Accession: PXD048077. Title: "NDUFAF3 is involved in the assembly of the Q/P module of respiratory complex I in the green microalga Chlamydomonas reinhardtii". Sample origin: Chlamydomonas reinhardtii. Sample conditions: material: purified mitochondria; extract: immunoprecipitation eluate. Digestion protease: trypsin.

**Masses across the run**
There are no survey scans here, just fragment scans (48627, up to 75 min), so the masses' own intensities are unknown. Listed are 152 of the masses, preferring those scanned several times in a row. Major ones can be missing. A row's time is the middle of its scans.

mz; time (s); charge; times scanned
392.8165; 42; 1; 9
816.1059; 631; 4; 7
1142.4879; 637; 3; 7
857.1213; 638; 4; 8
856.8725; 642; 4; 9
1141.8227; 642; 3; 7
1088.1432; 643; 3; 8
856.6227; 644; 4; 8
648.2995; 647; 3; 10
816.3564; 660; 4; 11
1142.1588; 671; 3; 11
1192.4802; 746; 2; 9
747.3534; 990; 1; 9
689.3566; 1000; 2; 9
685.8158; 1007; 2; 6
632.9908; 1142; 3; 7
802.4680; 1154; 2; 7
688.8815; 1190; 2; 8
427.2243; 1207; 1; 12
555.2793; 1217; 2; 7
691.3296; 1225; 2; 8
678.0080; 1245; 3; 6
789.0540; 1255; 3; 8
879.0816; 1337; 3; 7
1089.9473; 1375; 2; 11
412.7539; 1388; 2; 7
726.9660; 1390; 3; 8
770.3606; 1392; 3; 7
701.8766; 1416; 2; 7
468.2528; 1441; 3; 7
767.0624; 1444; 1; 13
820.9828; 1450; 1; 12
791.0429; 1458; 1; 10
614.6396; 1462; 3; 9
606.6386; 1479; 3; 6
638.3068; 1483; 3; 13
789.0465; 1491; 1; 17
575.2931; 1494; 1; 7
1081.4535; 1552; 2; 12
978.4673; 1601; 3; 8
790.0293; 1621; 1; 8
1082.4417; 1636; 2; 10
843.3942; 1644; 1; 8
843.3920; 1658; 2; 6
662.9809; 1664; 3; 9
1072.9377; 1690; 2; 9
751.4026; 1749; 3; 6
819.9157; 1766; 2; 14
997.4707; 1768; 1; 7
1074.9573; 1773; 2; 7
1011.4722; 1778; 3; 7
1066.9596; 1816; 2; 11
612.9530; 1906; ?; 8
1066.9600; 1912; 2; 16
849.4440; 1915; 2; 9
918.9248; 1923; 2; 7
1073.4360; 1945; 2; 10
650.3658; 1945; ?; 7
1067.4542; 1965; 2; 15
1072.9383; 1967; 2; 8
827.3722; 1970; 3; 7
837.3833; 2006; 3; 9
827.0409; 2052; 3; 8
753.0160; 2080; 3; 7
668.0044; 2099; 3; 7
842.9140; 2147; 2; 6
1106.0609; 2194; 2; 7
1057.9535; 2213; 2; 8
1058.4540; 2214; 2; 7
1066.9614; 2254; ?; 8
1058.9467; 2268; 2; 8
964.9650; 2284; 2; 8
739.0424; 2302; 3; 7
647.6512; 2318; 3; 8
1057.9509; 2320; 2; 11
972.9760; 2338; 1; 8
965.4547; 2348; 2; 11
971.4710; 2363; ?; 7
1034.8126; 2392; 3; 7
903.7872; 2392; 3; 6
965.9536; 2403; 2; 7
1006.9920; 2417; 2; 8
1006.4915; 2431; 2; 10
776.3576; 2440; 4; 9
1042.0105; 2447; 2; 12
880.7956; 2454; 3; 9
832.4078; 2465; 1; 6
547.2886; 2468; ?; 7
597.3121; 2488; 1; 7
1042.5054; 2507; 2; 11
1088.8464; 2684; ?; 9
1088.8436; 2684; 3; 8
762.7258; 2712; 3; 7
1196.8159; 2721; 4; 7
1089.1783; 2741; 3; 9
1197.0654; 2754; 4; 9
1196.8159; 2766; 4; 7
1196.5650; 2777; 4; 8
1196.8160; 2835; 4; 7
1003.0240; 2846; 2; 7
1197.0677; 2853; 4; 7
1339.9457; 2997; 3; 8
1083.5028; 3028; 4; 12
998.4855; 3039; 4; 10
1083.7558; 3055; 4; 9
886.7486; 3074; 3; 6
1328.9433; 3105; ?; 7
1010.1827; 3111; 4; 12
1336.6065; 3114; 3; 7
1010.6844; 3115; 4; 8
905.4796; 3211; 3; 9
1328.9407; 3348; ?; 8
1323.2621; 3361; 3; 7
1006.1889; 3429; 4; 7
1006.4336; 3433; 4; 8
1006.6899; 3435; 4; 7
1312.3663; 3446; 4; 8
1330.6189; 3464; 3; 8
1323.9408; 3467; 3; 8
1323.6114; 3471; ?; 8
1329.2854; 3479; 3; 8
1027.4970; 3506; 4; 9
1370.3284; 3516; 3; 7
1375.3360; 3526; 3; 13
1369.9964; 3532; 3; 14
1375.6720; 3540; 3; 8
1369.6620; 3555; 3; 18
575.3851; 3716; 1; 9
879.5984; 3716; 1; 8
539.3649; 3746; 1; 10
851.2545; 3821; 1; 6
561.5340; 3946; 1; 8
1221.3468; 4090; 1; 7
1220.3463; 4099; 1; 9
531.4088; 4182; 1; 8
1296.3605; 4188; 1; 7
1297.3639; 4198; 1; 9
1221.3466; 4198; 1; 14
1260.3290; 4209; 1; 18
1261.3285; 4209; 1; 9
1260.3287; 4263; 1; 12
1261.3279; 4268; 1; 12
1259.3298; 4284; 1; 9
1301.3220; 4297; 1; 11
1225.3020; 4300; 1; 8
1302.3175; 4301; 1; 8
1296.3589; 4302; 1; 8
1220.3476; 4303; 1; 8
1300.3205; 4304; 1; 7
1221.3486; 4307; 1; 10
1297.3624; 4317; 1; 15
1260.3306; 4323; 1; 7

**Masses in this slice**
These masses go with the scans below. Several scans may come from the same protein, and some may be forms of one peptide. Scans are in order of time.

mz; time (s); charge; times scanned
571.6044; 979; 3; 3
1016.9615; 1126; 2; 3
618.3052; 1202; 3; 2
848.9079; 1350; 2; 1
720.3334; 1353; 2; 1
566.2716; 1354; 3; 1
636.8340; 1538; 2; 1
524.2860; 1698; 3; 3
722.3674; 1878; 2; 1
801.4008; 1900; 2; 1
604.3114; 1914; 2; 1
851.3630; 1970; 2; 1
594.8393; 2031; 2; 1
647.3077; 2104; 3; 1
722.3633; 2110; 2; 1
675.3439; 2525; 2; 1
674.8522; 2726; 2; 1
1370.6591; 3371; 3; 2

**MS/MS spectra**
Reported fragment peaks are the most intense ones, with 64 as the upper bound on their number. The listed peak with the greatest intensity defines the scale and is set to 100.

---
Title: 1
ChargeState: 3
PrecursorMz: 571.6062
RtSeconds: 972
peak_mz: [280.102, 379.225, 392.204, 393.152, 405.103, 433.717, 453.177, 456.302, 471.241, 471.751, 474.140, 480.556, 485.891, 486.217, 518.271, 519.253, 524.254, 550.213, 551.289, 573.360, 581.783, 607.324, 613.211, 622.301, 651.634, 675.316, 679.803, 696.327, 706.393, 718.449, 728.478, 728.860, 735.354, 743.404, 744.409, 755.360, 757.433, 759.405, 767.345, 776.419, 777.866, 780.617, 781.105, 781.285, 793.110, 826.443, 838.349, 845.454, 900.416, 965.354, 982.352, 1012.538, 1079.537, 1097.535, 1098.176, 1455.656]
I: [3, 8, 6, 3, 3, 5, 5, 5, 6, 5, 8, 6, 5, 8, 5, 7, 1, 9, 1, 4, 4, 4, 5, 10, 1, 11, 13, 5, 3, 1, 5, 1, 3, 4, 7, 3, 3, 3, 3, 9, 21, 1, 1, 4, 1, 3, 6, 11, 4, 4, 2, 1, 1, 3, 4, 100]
Peaks accounted for: 456.302 = y4, 743.404 = y7 +TGE, 622.301 = y11++, 679.803 = y12++ +D, 1455.656 = y13 +P, 485.891 = y13+++, 777.866 = y14++ +V, 826.443 = y8-H2O
Proposed sequence: SAVPDM[Oxidation]DHTTGEPALR
P(correct): 90%
Alternatives: nothing close
Protein: Uncharacterized protein (CHLRE_07g345850v5, A0A2K3DKX8)

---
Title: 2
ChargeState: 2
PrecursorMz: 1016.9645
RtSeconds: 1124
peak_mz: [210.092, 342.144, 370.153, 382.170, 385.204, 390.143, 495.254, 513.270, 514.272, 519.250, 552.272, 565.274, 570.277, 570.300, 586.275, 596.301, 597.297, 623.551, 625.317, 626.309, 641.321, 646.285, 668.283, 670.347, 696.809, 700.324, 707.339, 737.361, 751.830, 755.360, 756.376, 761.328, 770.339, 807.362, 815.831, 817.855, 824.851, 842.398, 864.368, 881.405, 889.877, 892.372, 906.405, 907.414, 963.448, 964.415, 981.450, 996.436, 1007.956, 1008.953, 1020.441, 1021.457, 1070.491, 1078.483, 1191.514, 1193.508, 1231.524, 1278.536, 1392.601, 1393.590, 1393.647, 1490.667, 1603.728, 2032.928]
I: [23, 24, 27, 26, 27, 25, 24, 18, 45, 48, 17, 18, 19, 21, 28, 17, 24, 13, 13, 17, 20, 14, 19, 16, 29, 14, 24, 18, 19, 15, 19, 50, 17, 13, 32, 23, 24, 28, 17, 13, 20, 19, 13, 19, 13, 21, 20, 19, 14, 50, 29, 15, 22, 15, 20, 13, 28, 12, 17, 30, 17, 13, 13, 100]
Peaks accounted for: 519.250 = y5, 906.405 = y9, 1020.441 = y11 +GG, 1191.514 = y14 +GGG, 1278.536 = y15 +S, 668.283 = y16++ +G, 1392.601 = y17 +G, 696.809 = y17++, 824.851 = y20++ +QGA, 981.450 = y23++ +ALE, 385.204 = b4, 513.270 = b5 +Q, 570.277 = b6 +G, 641.321 = b7 +A, 755.360 = b9 +GG, 842.398 = b10 +S, 1070.491 = b14, 751.830 = y19-H2O++, 495.254 = b5-H2O, 552.272 = b6-H2O, 737.361 = b9-H2O, 881.405 = b11-H2O, 996.436 = b13-NH3, 1007.956 = prec-H2O++
Proposed sequence: AALEQGAGGSGGGGGGGSWSDAAR
P(correct): 99%
Alternatives: nothing close
Protein: Metaxin (CHLRE_03g177900v5, A0A2K3DXJ3)

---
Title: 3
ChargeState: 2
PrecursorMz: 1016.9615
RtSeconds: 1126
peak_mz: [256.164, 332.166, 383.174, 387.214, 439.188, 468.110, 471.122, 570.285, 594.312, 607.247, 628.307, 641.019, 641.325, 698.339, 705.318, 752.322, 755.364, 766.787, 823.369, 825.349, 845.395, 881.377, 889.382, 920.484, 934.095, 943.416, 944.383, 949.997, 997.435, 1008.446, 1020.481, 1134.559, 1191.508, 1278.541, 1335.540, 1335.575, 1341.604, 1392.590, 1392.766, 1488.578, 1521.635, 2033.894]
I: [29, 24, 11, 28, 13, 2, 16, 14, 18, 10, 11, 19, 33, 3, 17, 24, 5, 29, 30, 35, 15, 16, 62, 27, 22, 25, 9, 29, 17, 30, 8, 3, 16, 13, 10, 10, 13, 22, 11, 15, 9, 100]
Same precursor as scan 2 and at about the same time. The peaks in common include scan 2's b6, b7, b9, y14, y15 and y17.
Peaks accounted for: 705.318 = y6, 1191.508 = y14, 1278.541 = y15 +S, 1335.575 = y16 +G, 1392.590 = y17 +G, 889.382 = y21++, 256.164 = b3 +AAL, 570.285 = b6 +EQG, 641.325 = b7 +A, 698.339 = b8 +G, 755.364 = b9 +G, 752.322 = y19-NH3++, 1008.446 = prec-NH3++
Proposed sequence: AALEQGAGGSGGGGGGGSWSDAAR
P(correct): 90%
Alternatives: nothing close
Protein: Metaxin (CHLRE_03g177900v5, A0A2K3DXJ3)

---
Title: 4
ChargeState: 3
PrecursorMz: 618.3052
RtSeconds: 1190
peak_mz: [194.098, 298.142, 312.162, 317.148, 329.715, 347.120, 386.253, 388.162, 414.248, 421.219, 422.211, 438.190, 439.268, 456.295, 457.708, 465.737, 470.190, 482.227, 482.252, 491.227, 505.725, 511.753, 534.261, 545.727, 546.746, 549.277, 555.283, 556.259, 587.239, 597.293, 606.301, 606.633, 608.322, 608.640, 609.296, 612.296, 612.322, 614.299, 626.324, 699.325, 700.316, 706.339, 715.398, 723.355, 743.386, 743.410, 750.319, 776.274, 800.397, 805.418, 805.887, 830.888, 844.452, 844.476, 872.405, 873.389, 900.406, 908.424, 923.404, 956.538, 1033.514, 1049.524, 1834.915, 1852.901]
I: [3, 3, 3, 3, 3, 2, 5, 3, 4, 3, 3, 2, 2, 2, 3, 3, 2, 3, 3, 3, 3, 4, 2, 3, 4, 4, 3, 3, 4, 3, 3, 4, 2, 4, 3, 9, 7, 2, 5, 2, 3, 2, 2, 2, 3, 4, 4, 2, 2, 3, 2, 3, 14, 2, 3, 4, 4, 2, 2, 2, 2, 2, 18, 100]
Peaks accounted for: 456.295 = y4, 743.410 = y7 +TGE, 844.452 = y8 +T, 614.299 = y11++ +MDH, 414.248 = b4, 626.324 = b6 +PD, 872.405 = b8 +MD, 439.268 = y4-NH3, 482.252 = y9-H2O++, 608.322 = b6-H2O, 609.296 = b6-NH3, 546.746 = b10-H2O++, 830.888 = b16-H2O++, 386.253 = a4, 612.296 = prec-H2O+++, 1852.901 = prec
Proposed sequence: RSAVPDMDHTTGEPALR
P(correct): 90%
Alternatives: nothing close
Protein: Uncharacterized protein (CHLRE_07g345850v5, A0A2K3DKX8)

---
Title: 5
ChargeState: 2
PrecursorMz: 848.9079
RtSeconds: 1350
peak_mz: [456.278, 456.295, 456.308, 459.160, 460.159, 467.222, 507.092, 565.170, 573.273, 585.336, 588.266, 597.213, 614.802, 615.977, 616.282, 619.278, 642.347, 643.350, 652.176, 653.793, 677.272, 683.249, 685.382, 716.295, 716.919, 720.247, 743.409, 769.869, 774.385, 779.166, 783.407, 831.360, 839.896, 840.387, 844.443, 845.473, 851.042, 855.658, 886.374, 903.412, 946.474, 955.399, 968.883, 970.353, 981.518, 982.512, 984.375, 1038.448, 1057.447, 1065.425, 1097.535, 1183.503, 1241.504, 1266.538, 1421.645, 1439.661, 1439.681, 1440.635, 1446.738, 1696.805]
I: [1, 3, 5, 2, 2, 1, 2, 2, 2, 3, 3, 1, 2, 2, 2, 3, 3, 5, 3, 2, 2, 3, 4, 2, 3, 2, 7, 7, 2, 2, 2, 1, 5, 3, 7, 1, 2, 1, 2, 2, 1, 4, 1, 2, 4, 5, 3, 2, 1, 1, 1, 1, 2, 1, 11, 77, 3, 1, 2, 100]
Compared with scan 1, this peptide measures about 16.00 Da lighter. Shared peaks include scan 1's y4 and y7. Shifted by that mass, divided by the ion's charge: scan 1's y13 to 1439.661, y14++ to 769.869.
Peaks accounted for: 456.295 = y4, 585.336 = y5 +E, 642.347 = y6 +G, 743.409 = y7 +T, 844.443 = y8 +T, 981.518 = y9 +H, 1439.661 = y13, 769.869 = y14++ +V, 716.295 = b7, 1241.504 = b12, 1421.645 = y13-H2O, 839.896 = prec-H2O++, 840.387 = prec-NH3++, 1696.805 = prec
Proposed sequence: SAVPDMDHTTGEPALR
P(correct): 99%
Alternatives: nothing close
Protein: Uncharacterized protein (CHLRE_07g345850v5, A0A2K3DKX8)

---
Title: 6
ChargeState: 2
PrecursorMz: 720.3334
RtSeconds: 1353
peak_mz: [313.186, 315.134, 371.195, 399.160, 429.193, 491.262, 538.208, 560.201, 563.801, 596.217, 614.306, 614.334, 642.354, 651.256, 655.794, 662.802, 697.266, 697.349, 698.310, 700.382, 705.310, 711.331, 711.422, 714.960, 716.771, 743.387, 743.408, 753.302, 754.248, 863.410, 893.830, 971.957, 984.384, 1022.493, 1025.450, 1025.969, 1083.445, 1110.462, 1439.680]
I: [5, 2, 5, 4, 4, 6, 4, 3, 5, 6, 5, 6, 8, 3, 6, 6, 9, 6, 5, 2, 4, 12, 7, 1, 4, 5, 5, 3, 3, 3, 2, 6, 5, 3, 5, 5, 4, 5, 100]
Peaks accounted for: 743.408 = y7, 491.262 = y9++ +HT, 596.217 = b5, 697.266 = b6 +T, 984.384 = b9 +TGE, 662.802 = y12-H2O++, 711.331 = prec-H2O++
Proposed sequence: PDMDHTTGEPALR
P(correct): 90%
Alternatives: nothing close
Protein: Uncharacterized protein (CHLRE_07g345850v5, A0A2K3DKX8)

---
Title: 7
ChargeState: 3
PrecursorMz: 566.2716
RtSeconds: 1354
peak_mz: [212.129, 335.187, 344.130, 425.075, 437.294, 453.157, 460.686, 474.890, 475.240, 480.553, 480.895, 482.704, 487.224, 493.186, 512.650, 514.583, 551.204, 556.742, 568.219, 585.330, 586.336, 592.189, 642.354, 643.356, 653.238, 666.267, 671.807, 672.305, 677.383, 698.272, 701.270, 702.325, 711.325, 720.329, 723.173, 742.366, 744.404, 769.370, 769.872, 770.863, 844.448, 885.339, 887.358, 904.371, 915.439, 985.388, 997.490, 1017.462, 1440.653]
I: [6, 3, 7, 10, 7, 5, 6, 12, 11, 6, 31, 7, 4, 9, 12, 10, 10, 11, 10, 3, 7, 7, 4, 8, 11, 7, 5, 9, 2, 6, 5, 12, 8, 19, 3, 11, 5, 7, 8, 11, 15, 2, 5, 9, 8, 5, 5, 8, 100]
Same neutral mass as scan 5, at another charge and at about the same time. Recurring here: that scan's y5, y6, y8 and y14++.
Peaks accounted for: 585.330 = y5, 642.354 = y6 +G, 844.448 = y8 +TT, 671.807 = y12++, 720.329 = y13++ +P, 480.553 = y13+++, 769.872 = y14++ +V, 556.742 = b11++, 711.325 = y13-H2O++, 698.272 = b7-H2O
Proposed sequence: SAVPDMDHTTGEPALR
P(correct): 90%
Alternatives: nothing close
Protein: Uncharacterized protein (CHLRE_07g345850v5, A0A2K3DKX8)

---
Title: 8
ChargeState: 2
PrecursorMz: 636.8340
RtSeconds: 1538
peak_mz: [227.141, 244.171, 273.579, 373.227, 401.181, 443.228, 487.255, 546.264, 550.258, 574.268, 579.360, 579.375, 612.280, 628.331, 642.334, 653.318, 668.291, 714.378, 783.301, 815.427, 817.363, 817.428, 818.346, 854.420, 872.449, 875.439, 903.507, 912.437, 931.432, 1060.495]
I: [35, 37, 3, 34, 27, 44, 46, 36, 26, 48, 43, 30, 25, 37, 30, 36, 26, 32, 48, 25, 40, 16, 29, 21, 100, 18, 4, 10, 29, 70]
Peaks accounted for: 487.255 = y4, 714.378 = y6 +NI, 815.427 = y7 +T, 872.449 = y8 +G, 227.141 = y2-NH3
Proposed sequence: VLGMGTNIQDPK
P(correct): 90%
Alternatives: nothing close
Protein: Plasma membrane ATPase (CHLRE_03g164600v5, A8IFK0)

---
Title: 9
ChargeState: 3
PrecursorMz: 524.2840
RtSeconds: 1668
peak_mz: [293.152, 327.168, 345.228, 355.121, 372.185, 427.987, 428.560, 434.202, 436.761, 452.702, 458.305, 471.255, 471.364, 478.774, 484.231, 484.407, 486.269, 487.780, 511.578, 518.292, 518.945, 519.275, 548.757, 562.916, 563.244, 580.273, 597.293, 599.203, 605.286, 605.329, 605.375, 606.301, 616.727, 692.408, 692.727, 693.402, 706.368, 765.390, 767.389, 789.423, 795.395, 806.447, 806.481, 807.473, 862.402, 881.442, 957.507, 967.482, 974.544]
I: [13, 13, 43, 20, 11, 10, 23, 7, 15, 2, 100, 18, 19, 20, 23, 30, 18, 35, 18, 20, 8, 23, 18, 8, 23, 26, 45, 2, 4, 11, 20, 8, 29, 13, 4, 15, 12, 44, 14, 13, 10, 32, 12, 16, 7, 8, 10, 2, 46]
Peaks accounted for: 345.228 = y3 +LGR, 458.305 = y4 +L, 605.375 = y5 +F, 692.408 = y6 +S, 806.447 = y7 +N, 974.544 = y9 +PA, 487.780 = y9++, 372.185 = b3 +KEN, 597.293 = b5 +PQ, 765.390 = b7 +PA, 789.423 = y7-NH3, 957.507 = y9-NH3, 478.774 = y9-H2O++, 580.273 = b5-NH3, 862.402 = b8-NH3, 548.757 = b10-NH3++
Proposed sequence: KENPQPANSFLLGR
P(correct): 99%
Alternatives: nothing close
Protein: Uncharacterized protein (CHLRE_07g345850v5, A0A2K3DKX8)

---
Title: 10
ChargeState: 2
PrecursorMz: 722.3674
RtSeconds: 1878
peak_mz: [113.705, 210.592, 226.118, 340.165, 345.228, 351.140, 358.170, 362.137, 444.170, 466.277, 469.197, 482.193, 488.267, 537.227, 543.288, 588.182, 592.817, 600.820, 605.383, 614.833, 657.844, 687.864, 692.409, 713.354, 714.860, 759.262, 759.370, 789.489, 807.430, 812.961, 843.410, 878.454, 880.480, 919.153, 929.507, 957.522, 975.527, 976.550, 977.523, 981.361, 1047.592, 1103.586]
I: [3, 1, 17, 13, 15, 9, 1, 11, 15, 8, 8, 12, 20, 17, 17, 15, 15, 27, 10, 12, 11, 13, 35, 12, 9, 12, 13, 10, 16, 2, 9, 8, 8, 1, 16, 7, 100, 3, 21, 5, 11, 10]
Compared with scan 9, the neutral mass is about 127.11 Da lighter. Shared peaks include that scan's y3, y5 and y6.
Peaks accounted for: 345.228 = y3 +LGR, 605.383 = y5 +FL, 692.409 = y6 +S, 807.430 = y7 +N[Deamidated], 975.527 = y9 +PA, 488.267 = y9++, 1103.586 = y10 +Q, 600.820 = y11++ +P, 657.844 = y12++ +N, 469.197 = b4, 957.522 = y9-H2O, 543.288 = y10-H2O++, 713.354 = prec-H2O++, 226.118 = int. PQ
Proposed sequence: ENPQPAN[Deamidated]SFLLGR
P(correct): 99%
Alternatives: nothing close
Protein: Uncharacterized protein (CHLRE_07g345850v5, A0A2K3DKX8)

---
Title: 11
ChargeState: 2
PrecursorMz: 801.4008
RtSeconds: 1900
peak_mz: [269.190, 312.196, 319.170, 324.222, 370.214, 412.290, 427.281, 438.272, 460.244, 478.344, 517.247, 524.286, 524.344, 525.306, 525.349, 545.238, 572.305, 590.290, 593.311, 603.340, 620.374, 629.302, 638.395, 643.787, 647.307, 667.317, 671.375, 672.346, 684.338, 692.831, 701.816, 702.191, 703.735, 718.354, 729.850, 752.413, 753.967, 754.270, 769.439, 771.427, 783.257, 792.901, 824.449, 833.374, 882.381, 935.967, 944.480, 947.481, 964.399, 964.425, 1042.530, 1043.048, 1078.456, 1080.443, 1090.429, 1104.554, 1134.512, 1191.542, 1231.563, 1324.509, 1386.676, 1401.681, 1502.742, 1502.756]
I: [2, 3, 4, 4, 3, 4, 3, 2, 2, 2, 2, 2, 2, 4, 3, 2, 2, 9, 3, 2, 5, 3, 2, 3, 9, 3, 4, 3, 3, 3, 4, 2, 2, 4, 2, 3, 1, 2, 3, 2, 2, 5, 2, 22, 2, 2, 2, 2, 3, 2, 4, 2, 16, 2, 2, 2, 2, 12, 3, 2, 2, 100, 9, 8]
Peaks accounted for: 319.170 = y3 +SGR, 590.290 = y6 +PSS, 647.307 = y7 +G, 718.354 = y8 +A, 833.374 = y9 +D, 964.425 = y10 +M, 1078.456 = y11 +N, 1191.542 = y12 +I, 1401.681 = y14 +PL, 1502.742 = y15 +T, 524.344 = b5, 638.395 = b6 +N, 769.439 = b7 +M, 629.302 = y7-H2O, 692.831 = y14-NH3++, 620.374 = b6-H2O, 752.413 = b7-NH3, 792.901 = prec-NH3++, 438.272 = int. PLIN, 684.338 = int. PLINMD
Proposed sequence: VTPLINMDAGPSSSGR
P(correct): 99%
Alternatives: nothing close
Protein: Pterin-binding domain-containing protein (CHLRE_10g428550v5, A0A2K3D9N6)

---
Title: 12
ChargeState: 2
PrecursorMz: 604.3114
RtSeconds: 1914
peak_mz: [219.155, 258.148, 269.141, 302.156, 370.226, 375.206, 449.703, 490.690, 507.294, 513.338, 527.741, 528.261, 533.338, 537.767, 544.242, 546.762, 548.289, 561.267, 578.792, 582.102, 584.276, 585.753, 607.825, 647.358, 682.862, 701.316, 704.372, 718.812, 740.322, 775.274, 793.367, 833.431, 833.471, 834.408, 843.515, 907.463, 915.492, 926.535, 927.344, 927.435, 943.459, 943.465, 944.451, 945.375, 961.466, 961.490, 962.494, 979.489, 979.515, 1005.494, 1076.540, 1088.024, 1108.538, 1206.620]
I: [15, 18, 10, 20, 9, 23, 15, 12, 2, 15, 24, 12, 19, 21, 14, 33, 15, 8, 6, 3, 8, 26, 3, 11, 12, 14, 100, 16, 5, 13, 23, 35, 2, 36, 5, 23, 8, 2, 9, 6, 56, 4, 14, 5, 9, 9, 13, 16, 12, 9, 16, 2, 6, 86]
Peaks accounted for: 647.358 = y5, 704.372 = y6 +G, 833.431 = y7 +E, 961.466 = y8 +Q, 1108.538 = y9 +F, 375.206 = b3 +VFQ, 561.267 = b5 +EG, 943.465 = y8-H2O, 944.451 = y8-NH3, 544.242 = b5-NH3
Proposed sequence: VFQEGDIIMR
P(correct): 99%
Alternatives: nothing close
Protein: Uncharacterized protein (CHLRE_10g428650v5, A0A2K3D9N8)

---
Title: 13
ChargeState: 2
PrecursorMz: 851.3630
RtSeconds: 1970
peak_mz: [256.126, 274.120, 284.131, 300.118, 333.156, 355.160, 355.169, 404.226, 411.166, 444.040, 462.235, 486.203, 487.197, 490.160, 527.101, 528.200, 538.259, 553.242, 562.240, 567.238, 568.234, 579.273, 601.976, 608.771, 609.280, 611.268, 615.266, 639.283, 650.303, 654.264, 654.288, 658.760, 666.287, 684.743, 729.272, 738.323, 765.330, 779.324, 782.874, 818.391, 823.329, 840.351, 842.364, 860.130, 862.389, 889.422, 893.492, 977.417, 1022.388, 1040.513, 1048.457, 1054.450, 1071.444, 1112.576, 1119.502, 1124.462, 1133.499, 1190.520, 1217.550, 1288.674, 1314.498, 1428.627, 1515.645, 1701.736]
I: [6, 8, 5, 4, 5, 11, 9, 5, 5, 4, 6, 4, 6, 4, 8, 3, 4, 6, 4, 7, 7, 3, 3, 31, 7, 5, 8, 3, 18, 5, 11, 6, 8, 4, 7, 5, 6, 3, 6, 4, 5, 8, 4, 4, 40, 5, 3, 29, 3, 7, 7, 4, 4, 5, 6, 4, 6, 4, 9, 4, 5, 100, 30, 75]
Peaks accounted for: 579.273 = y4, 650.303 = y5 +A, 765.330 = y6 +D, 862.389 = y7 +P, 977.417 = y8 +D, 1048.457 = y9 +A, 1119.502 = y10 +A, 608.771 = y11++ +P, 666.287 = y12++ +D, 1428.627 = y13 +P, 1515.645 = y14 +S, 274.120 = b2 +WS, 486.203 = b4 +PD, 654.288 = b6 +PA, 840.351 = b8 +AD, 562.240 = y4-NH3, 842.364 = prec-H2O++, 1701.736 = prec, 300.118 = int. SPD, 355.160 = int. DPAA, 567.238 = int. PDPAAD
Proposed sequence: WSPDPAADPDAPFC[Carbamidomethyl]R
P(correct): 90%
Alternatives: nothing close
Protein: Cytosolic endo-beta-N-acetylglucosaminidase TIM barrel domain-containing protein (CHLRE_13g582250v5, A0A2K3D0F9)

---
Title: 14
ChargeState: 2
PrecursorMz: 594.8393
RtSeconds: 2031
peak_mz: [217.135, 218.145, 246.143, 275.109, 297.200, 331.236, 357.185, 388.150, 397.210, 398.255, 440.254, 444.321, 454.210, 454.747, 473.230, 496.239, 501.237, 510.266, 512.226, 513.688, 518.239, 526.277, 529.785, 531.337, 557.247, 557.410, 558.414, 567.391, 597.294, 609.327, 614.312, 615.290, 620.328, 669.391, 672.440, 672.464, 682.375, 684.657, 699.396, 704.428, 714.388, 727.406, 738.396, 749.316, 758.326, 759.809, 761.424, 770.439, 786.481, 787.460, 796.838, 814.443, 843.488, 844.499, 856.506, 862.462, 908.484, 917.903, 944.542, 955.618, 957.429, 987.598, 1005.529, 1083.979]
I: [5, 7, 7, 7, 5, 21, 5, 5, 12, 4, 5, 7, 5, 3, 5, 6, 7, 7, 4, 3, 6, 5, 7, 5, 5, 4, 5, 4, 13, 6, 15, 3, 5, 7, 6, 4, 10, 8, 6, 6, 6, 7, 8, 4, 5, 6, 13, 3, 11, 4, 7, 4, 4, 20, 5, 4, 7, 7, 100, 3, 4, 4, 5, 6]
Peaks accounted for: 331.236 = y3 +IAK, 444.321 = y4 +L, 557.410 = y5 +I, 786.481 = y7 +DN, 843.488 = y8 +G, 944.542 = y9 +T, 518.239 = b5, 217.135 = a2, 388.150 = int. TGDN
Proposed sequence: MITGDNILIAK
P(correct): 99%
Alternatives: nothing close
Protein: Plasma membrane ATPase (CHLRE_03g164600v5, A8IFK0)

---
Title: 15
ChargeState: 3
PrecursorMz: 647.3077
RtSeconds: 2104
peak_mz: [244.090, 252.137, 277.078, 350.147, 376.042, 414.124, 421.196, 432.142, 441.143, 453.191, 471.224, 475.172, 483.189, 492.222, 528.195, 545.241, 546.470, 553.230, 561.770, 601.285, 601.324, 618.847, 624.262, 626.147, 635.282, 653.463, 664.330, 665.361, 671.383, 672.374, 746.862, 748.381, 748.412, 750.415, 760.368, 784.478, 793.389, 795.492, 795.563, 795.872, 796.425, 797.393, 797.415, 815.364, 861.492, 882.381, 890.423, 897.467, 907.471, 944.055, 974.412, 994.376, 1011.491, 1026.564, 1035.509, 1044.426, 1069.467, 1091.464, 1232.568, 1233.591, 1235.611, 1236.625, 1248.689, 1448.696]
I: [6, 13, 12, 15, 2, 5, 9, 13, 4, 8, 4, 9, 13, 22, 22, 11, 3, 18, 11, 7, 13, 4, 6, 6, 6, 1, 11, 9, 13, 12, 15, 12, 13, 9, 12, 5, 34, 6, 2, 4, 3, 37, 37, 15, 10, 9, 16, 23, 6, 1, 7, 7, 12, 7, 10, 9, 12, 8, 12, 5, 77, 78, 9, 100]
Peaks accounted for: 797.415 = y7, 1011.491 = y9 +DV, 1236.625 = y11 +PQ, 1448.696 = y13 +PD, 760.368 = y14++ +A, 795.872 = y15++ +A, 350.147 = b2 +YW, 492.222 = b4 +AA, 1044.426 = b9, 561.770 = y10-NH3++
Proposed sequence: YWAAPDPQDVPGFHSPR
P(correct): 90%
Alternatives: nothing close
Protein: Uncharacterized protein (CHLRE_07g345850v5, A0A2K3DKX8)

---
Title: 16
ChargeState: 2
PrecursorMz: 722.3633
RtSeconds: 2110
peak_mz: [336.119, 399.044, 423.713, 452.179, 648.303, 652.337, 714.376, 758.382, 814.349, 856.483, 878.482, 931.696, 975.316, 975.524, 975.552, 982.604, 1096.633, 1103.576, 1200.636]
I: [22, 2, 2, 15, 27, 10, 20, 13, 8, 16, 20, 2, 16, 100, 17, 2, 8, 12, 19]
Peaks accounted for: 878.482 = y8, 975.524 = y9 +P, 1103.576 = y10 +Q, 1200.636 = y11 +P, 452.179 = b4-NH3
Proposed sequence: ENPQPAN[Deamidated]SFLLGR
P(correct): 70%
Alternatives: something unlisted, 30%
Protein: Uncharacterized protein (CHLRE_07g345850v5, A0A2K3DKX8), if the peptide is right

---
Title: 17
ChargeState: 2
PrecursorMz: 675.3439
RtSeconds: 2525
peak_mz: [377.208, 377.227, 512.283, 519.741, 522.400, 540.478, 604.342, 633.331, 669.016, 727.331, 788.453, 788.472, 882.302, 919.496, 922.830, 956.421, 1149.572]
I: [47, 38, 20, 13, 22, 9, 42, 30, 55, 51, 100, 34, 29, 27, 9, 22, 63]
Peaks accounted for: 377.208 = y3 +TTR, 604.342 = y5 +NI, 788.453 = y7 +LA, 919.496 = y8 +M, 1149.572 = y10 +DD, 956.421 = b9-NH3
Proposed sequence: SIDDMLANITTR
P(correct): 90%
Alternatives: nothing close
Protein: Sulfurtransferase (CHLRE_13g607050v5, A0A2K3D1J4)

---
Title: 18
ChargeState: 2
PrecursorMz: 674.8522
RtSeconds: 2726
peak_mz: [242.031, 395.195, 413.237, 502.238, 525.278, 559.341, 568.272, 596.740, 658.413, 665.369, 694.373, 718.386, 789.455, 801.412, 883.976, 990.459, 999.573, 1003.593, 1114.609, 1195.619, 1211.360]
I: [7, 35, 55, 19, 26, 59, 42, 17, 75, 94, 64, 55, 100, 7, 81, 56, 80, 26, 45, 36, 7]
Peaks accounted for: 559.341 = y5, 658.413 = y6 +V, 789.455 = y7 +M, 1003.593 = y9 +IT, 990.459 = b9, 1114.609 = y10-H2O, 413.237 = int. VEAL
Proposed sequence: ESEITMVEALVK
P(correct): 90%
Alternatives: nothing close
Protein: Uncharacterized protein (CHLRE_10g428650v5, A0A2K3D9N8)

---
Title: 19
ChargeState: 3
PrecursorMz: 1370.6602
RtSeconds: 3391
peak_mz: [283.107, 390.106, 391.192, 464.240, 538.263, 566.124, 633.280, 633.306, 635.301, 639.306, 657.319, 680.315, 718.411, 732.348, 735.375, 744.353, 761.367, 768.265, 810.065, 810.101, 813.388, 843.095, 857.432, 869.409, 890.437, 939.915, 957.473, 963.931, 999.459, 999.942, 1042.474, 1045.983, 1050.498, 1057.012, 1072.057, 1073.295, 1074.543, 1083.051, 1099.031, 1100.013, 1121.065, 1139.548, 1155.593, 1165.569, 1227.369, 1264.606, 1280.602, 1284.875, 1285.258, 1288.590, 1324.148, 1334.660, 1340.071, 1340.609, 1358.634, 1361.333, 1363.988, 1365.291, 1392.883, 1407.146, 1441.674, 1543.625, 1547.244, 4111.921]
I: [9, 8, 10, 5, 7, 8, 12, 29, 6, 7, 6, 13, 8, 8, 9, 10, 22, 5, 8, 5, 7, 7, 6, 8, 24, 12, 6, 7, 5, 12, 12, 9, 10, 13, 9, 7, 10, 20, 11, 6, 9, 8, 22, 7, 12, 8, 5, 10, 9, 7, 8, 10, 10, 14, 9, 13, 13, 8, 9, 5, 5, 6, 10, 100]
Peaks accounted for: no ion series assigned
Proposed sequence: not identified

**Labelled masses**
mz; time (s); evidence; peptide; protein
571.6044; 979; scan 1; SAVPDM[Oxidation]DHTTGEPALR; Uncharacterized protein (A0A2K3DKX8)
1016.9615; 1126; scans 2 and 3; AALEQGAGGSGGGGGGGSWSDAAR; Metaxin (A0A2K3DXJ3)
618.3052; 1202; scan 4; RSAVPDMDHTTGEPALR; Uncharacterized protein (A0A2K3DKX8)
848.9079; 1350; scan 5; SAVPDMDHTTGEPALR; Uncharacterized protein (A0A2K3DKX8)
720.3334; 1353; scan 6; PDMDHTTGEPALR; Uncharacterized protein (A0A2K3DKX8)
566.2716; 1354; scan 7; SAVPDMDHTTGEPALR; Uncharacterized protein (A0A2K3DKX8)
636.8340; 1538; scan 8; VLGMGTNIQDPK; Plasma membrane ATPase (A8IFK0)
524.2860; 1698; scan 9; KENPQPANSFLLGR; Uncharacterized protein (A0A2K3DKX8)
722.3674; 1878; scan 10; ENPQPAN[Deamidated]SFLLGR; Uncharacterized protein (A0A2K3DKX8)
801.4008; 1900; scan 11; VTPLINMDAGPSSSGR; Pterin-binding domain-containing protein (A0A2K3D9N6)
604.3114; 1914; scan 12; VFQEGDIIMR; Uncharacterized protein (A0A2K3D9N8)
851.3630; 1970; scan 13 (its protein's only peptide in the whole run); WSPDPAADPDAPFC[Carbamidomethyl]R; Cytosolic endo-beta-N-acetylglucosaminidase TIM barrel domain-containing protein (A0A2K3D0F9) (rests on one peptide)
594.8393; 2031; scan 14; MITGDNILIAK; Plasma membrane ATPase (A8IFK0)
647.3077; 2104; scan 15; YWAAPDPQDVPGFHSPR; Uncharacterized protein (A0A2K3DKX8)
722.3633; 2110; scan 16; ENPQPAN[Deamidated]SFLLGR (uncertain); Uncharacterized protein (A0A2K3DKX8), if the peptide is right
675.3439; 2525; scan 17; SIDDMLANITTR; Sulfurtransferase (A0A2K3D1J4)
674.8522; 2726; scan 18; ESEITMVEALVK; Uncharacterized protein (A0A2K3D9N8)
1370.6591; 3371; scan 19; unassigned; -

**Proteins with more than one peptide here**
- Scans 1, 4, 5, 6, 7, 9, 10 and 15: 6 peptides of Uncharacterized protein (CHLRE_07g345850v5, A0A2K3DKX8). These scans cover residues 32-45, 99-115 and 123-139 of its 151 residues. Scan 16 may belong here too.
- Scans 8 and 14: 2 peptides of Plasma membrane ATPase (CHLRE_03g164600v5, A8IFK0). These scans cover residues 495-505 and 510-521 of its 1081 residues.
- Scans 12 and 18: 2 peptides of Uncharacterized protein (CHLRE_10g428650v5, A0A2K3D9N8). These scans cover residues 522-531 and 699-710 of its 728 residues.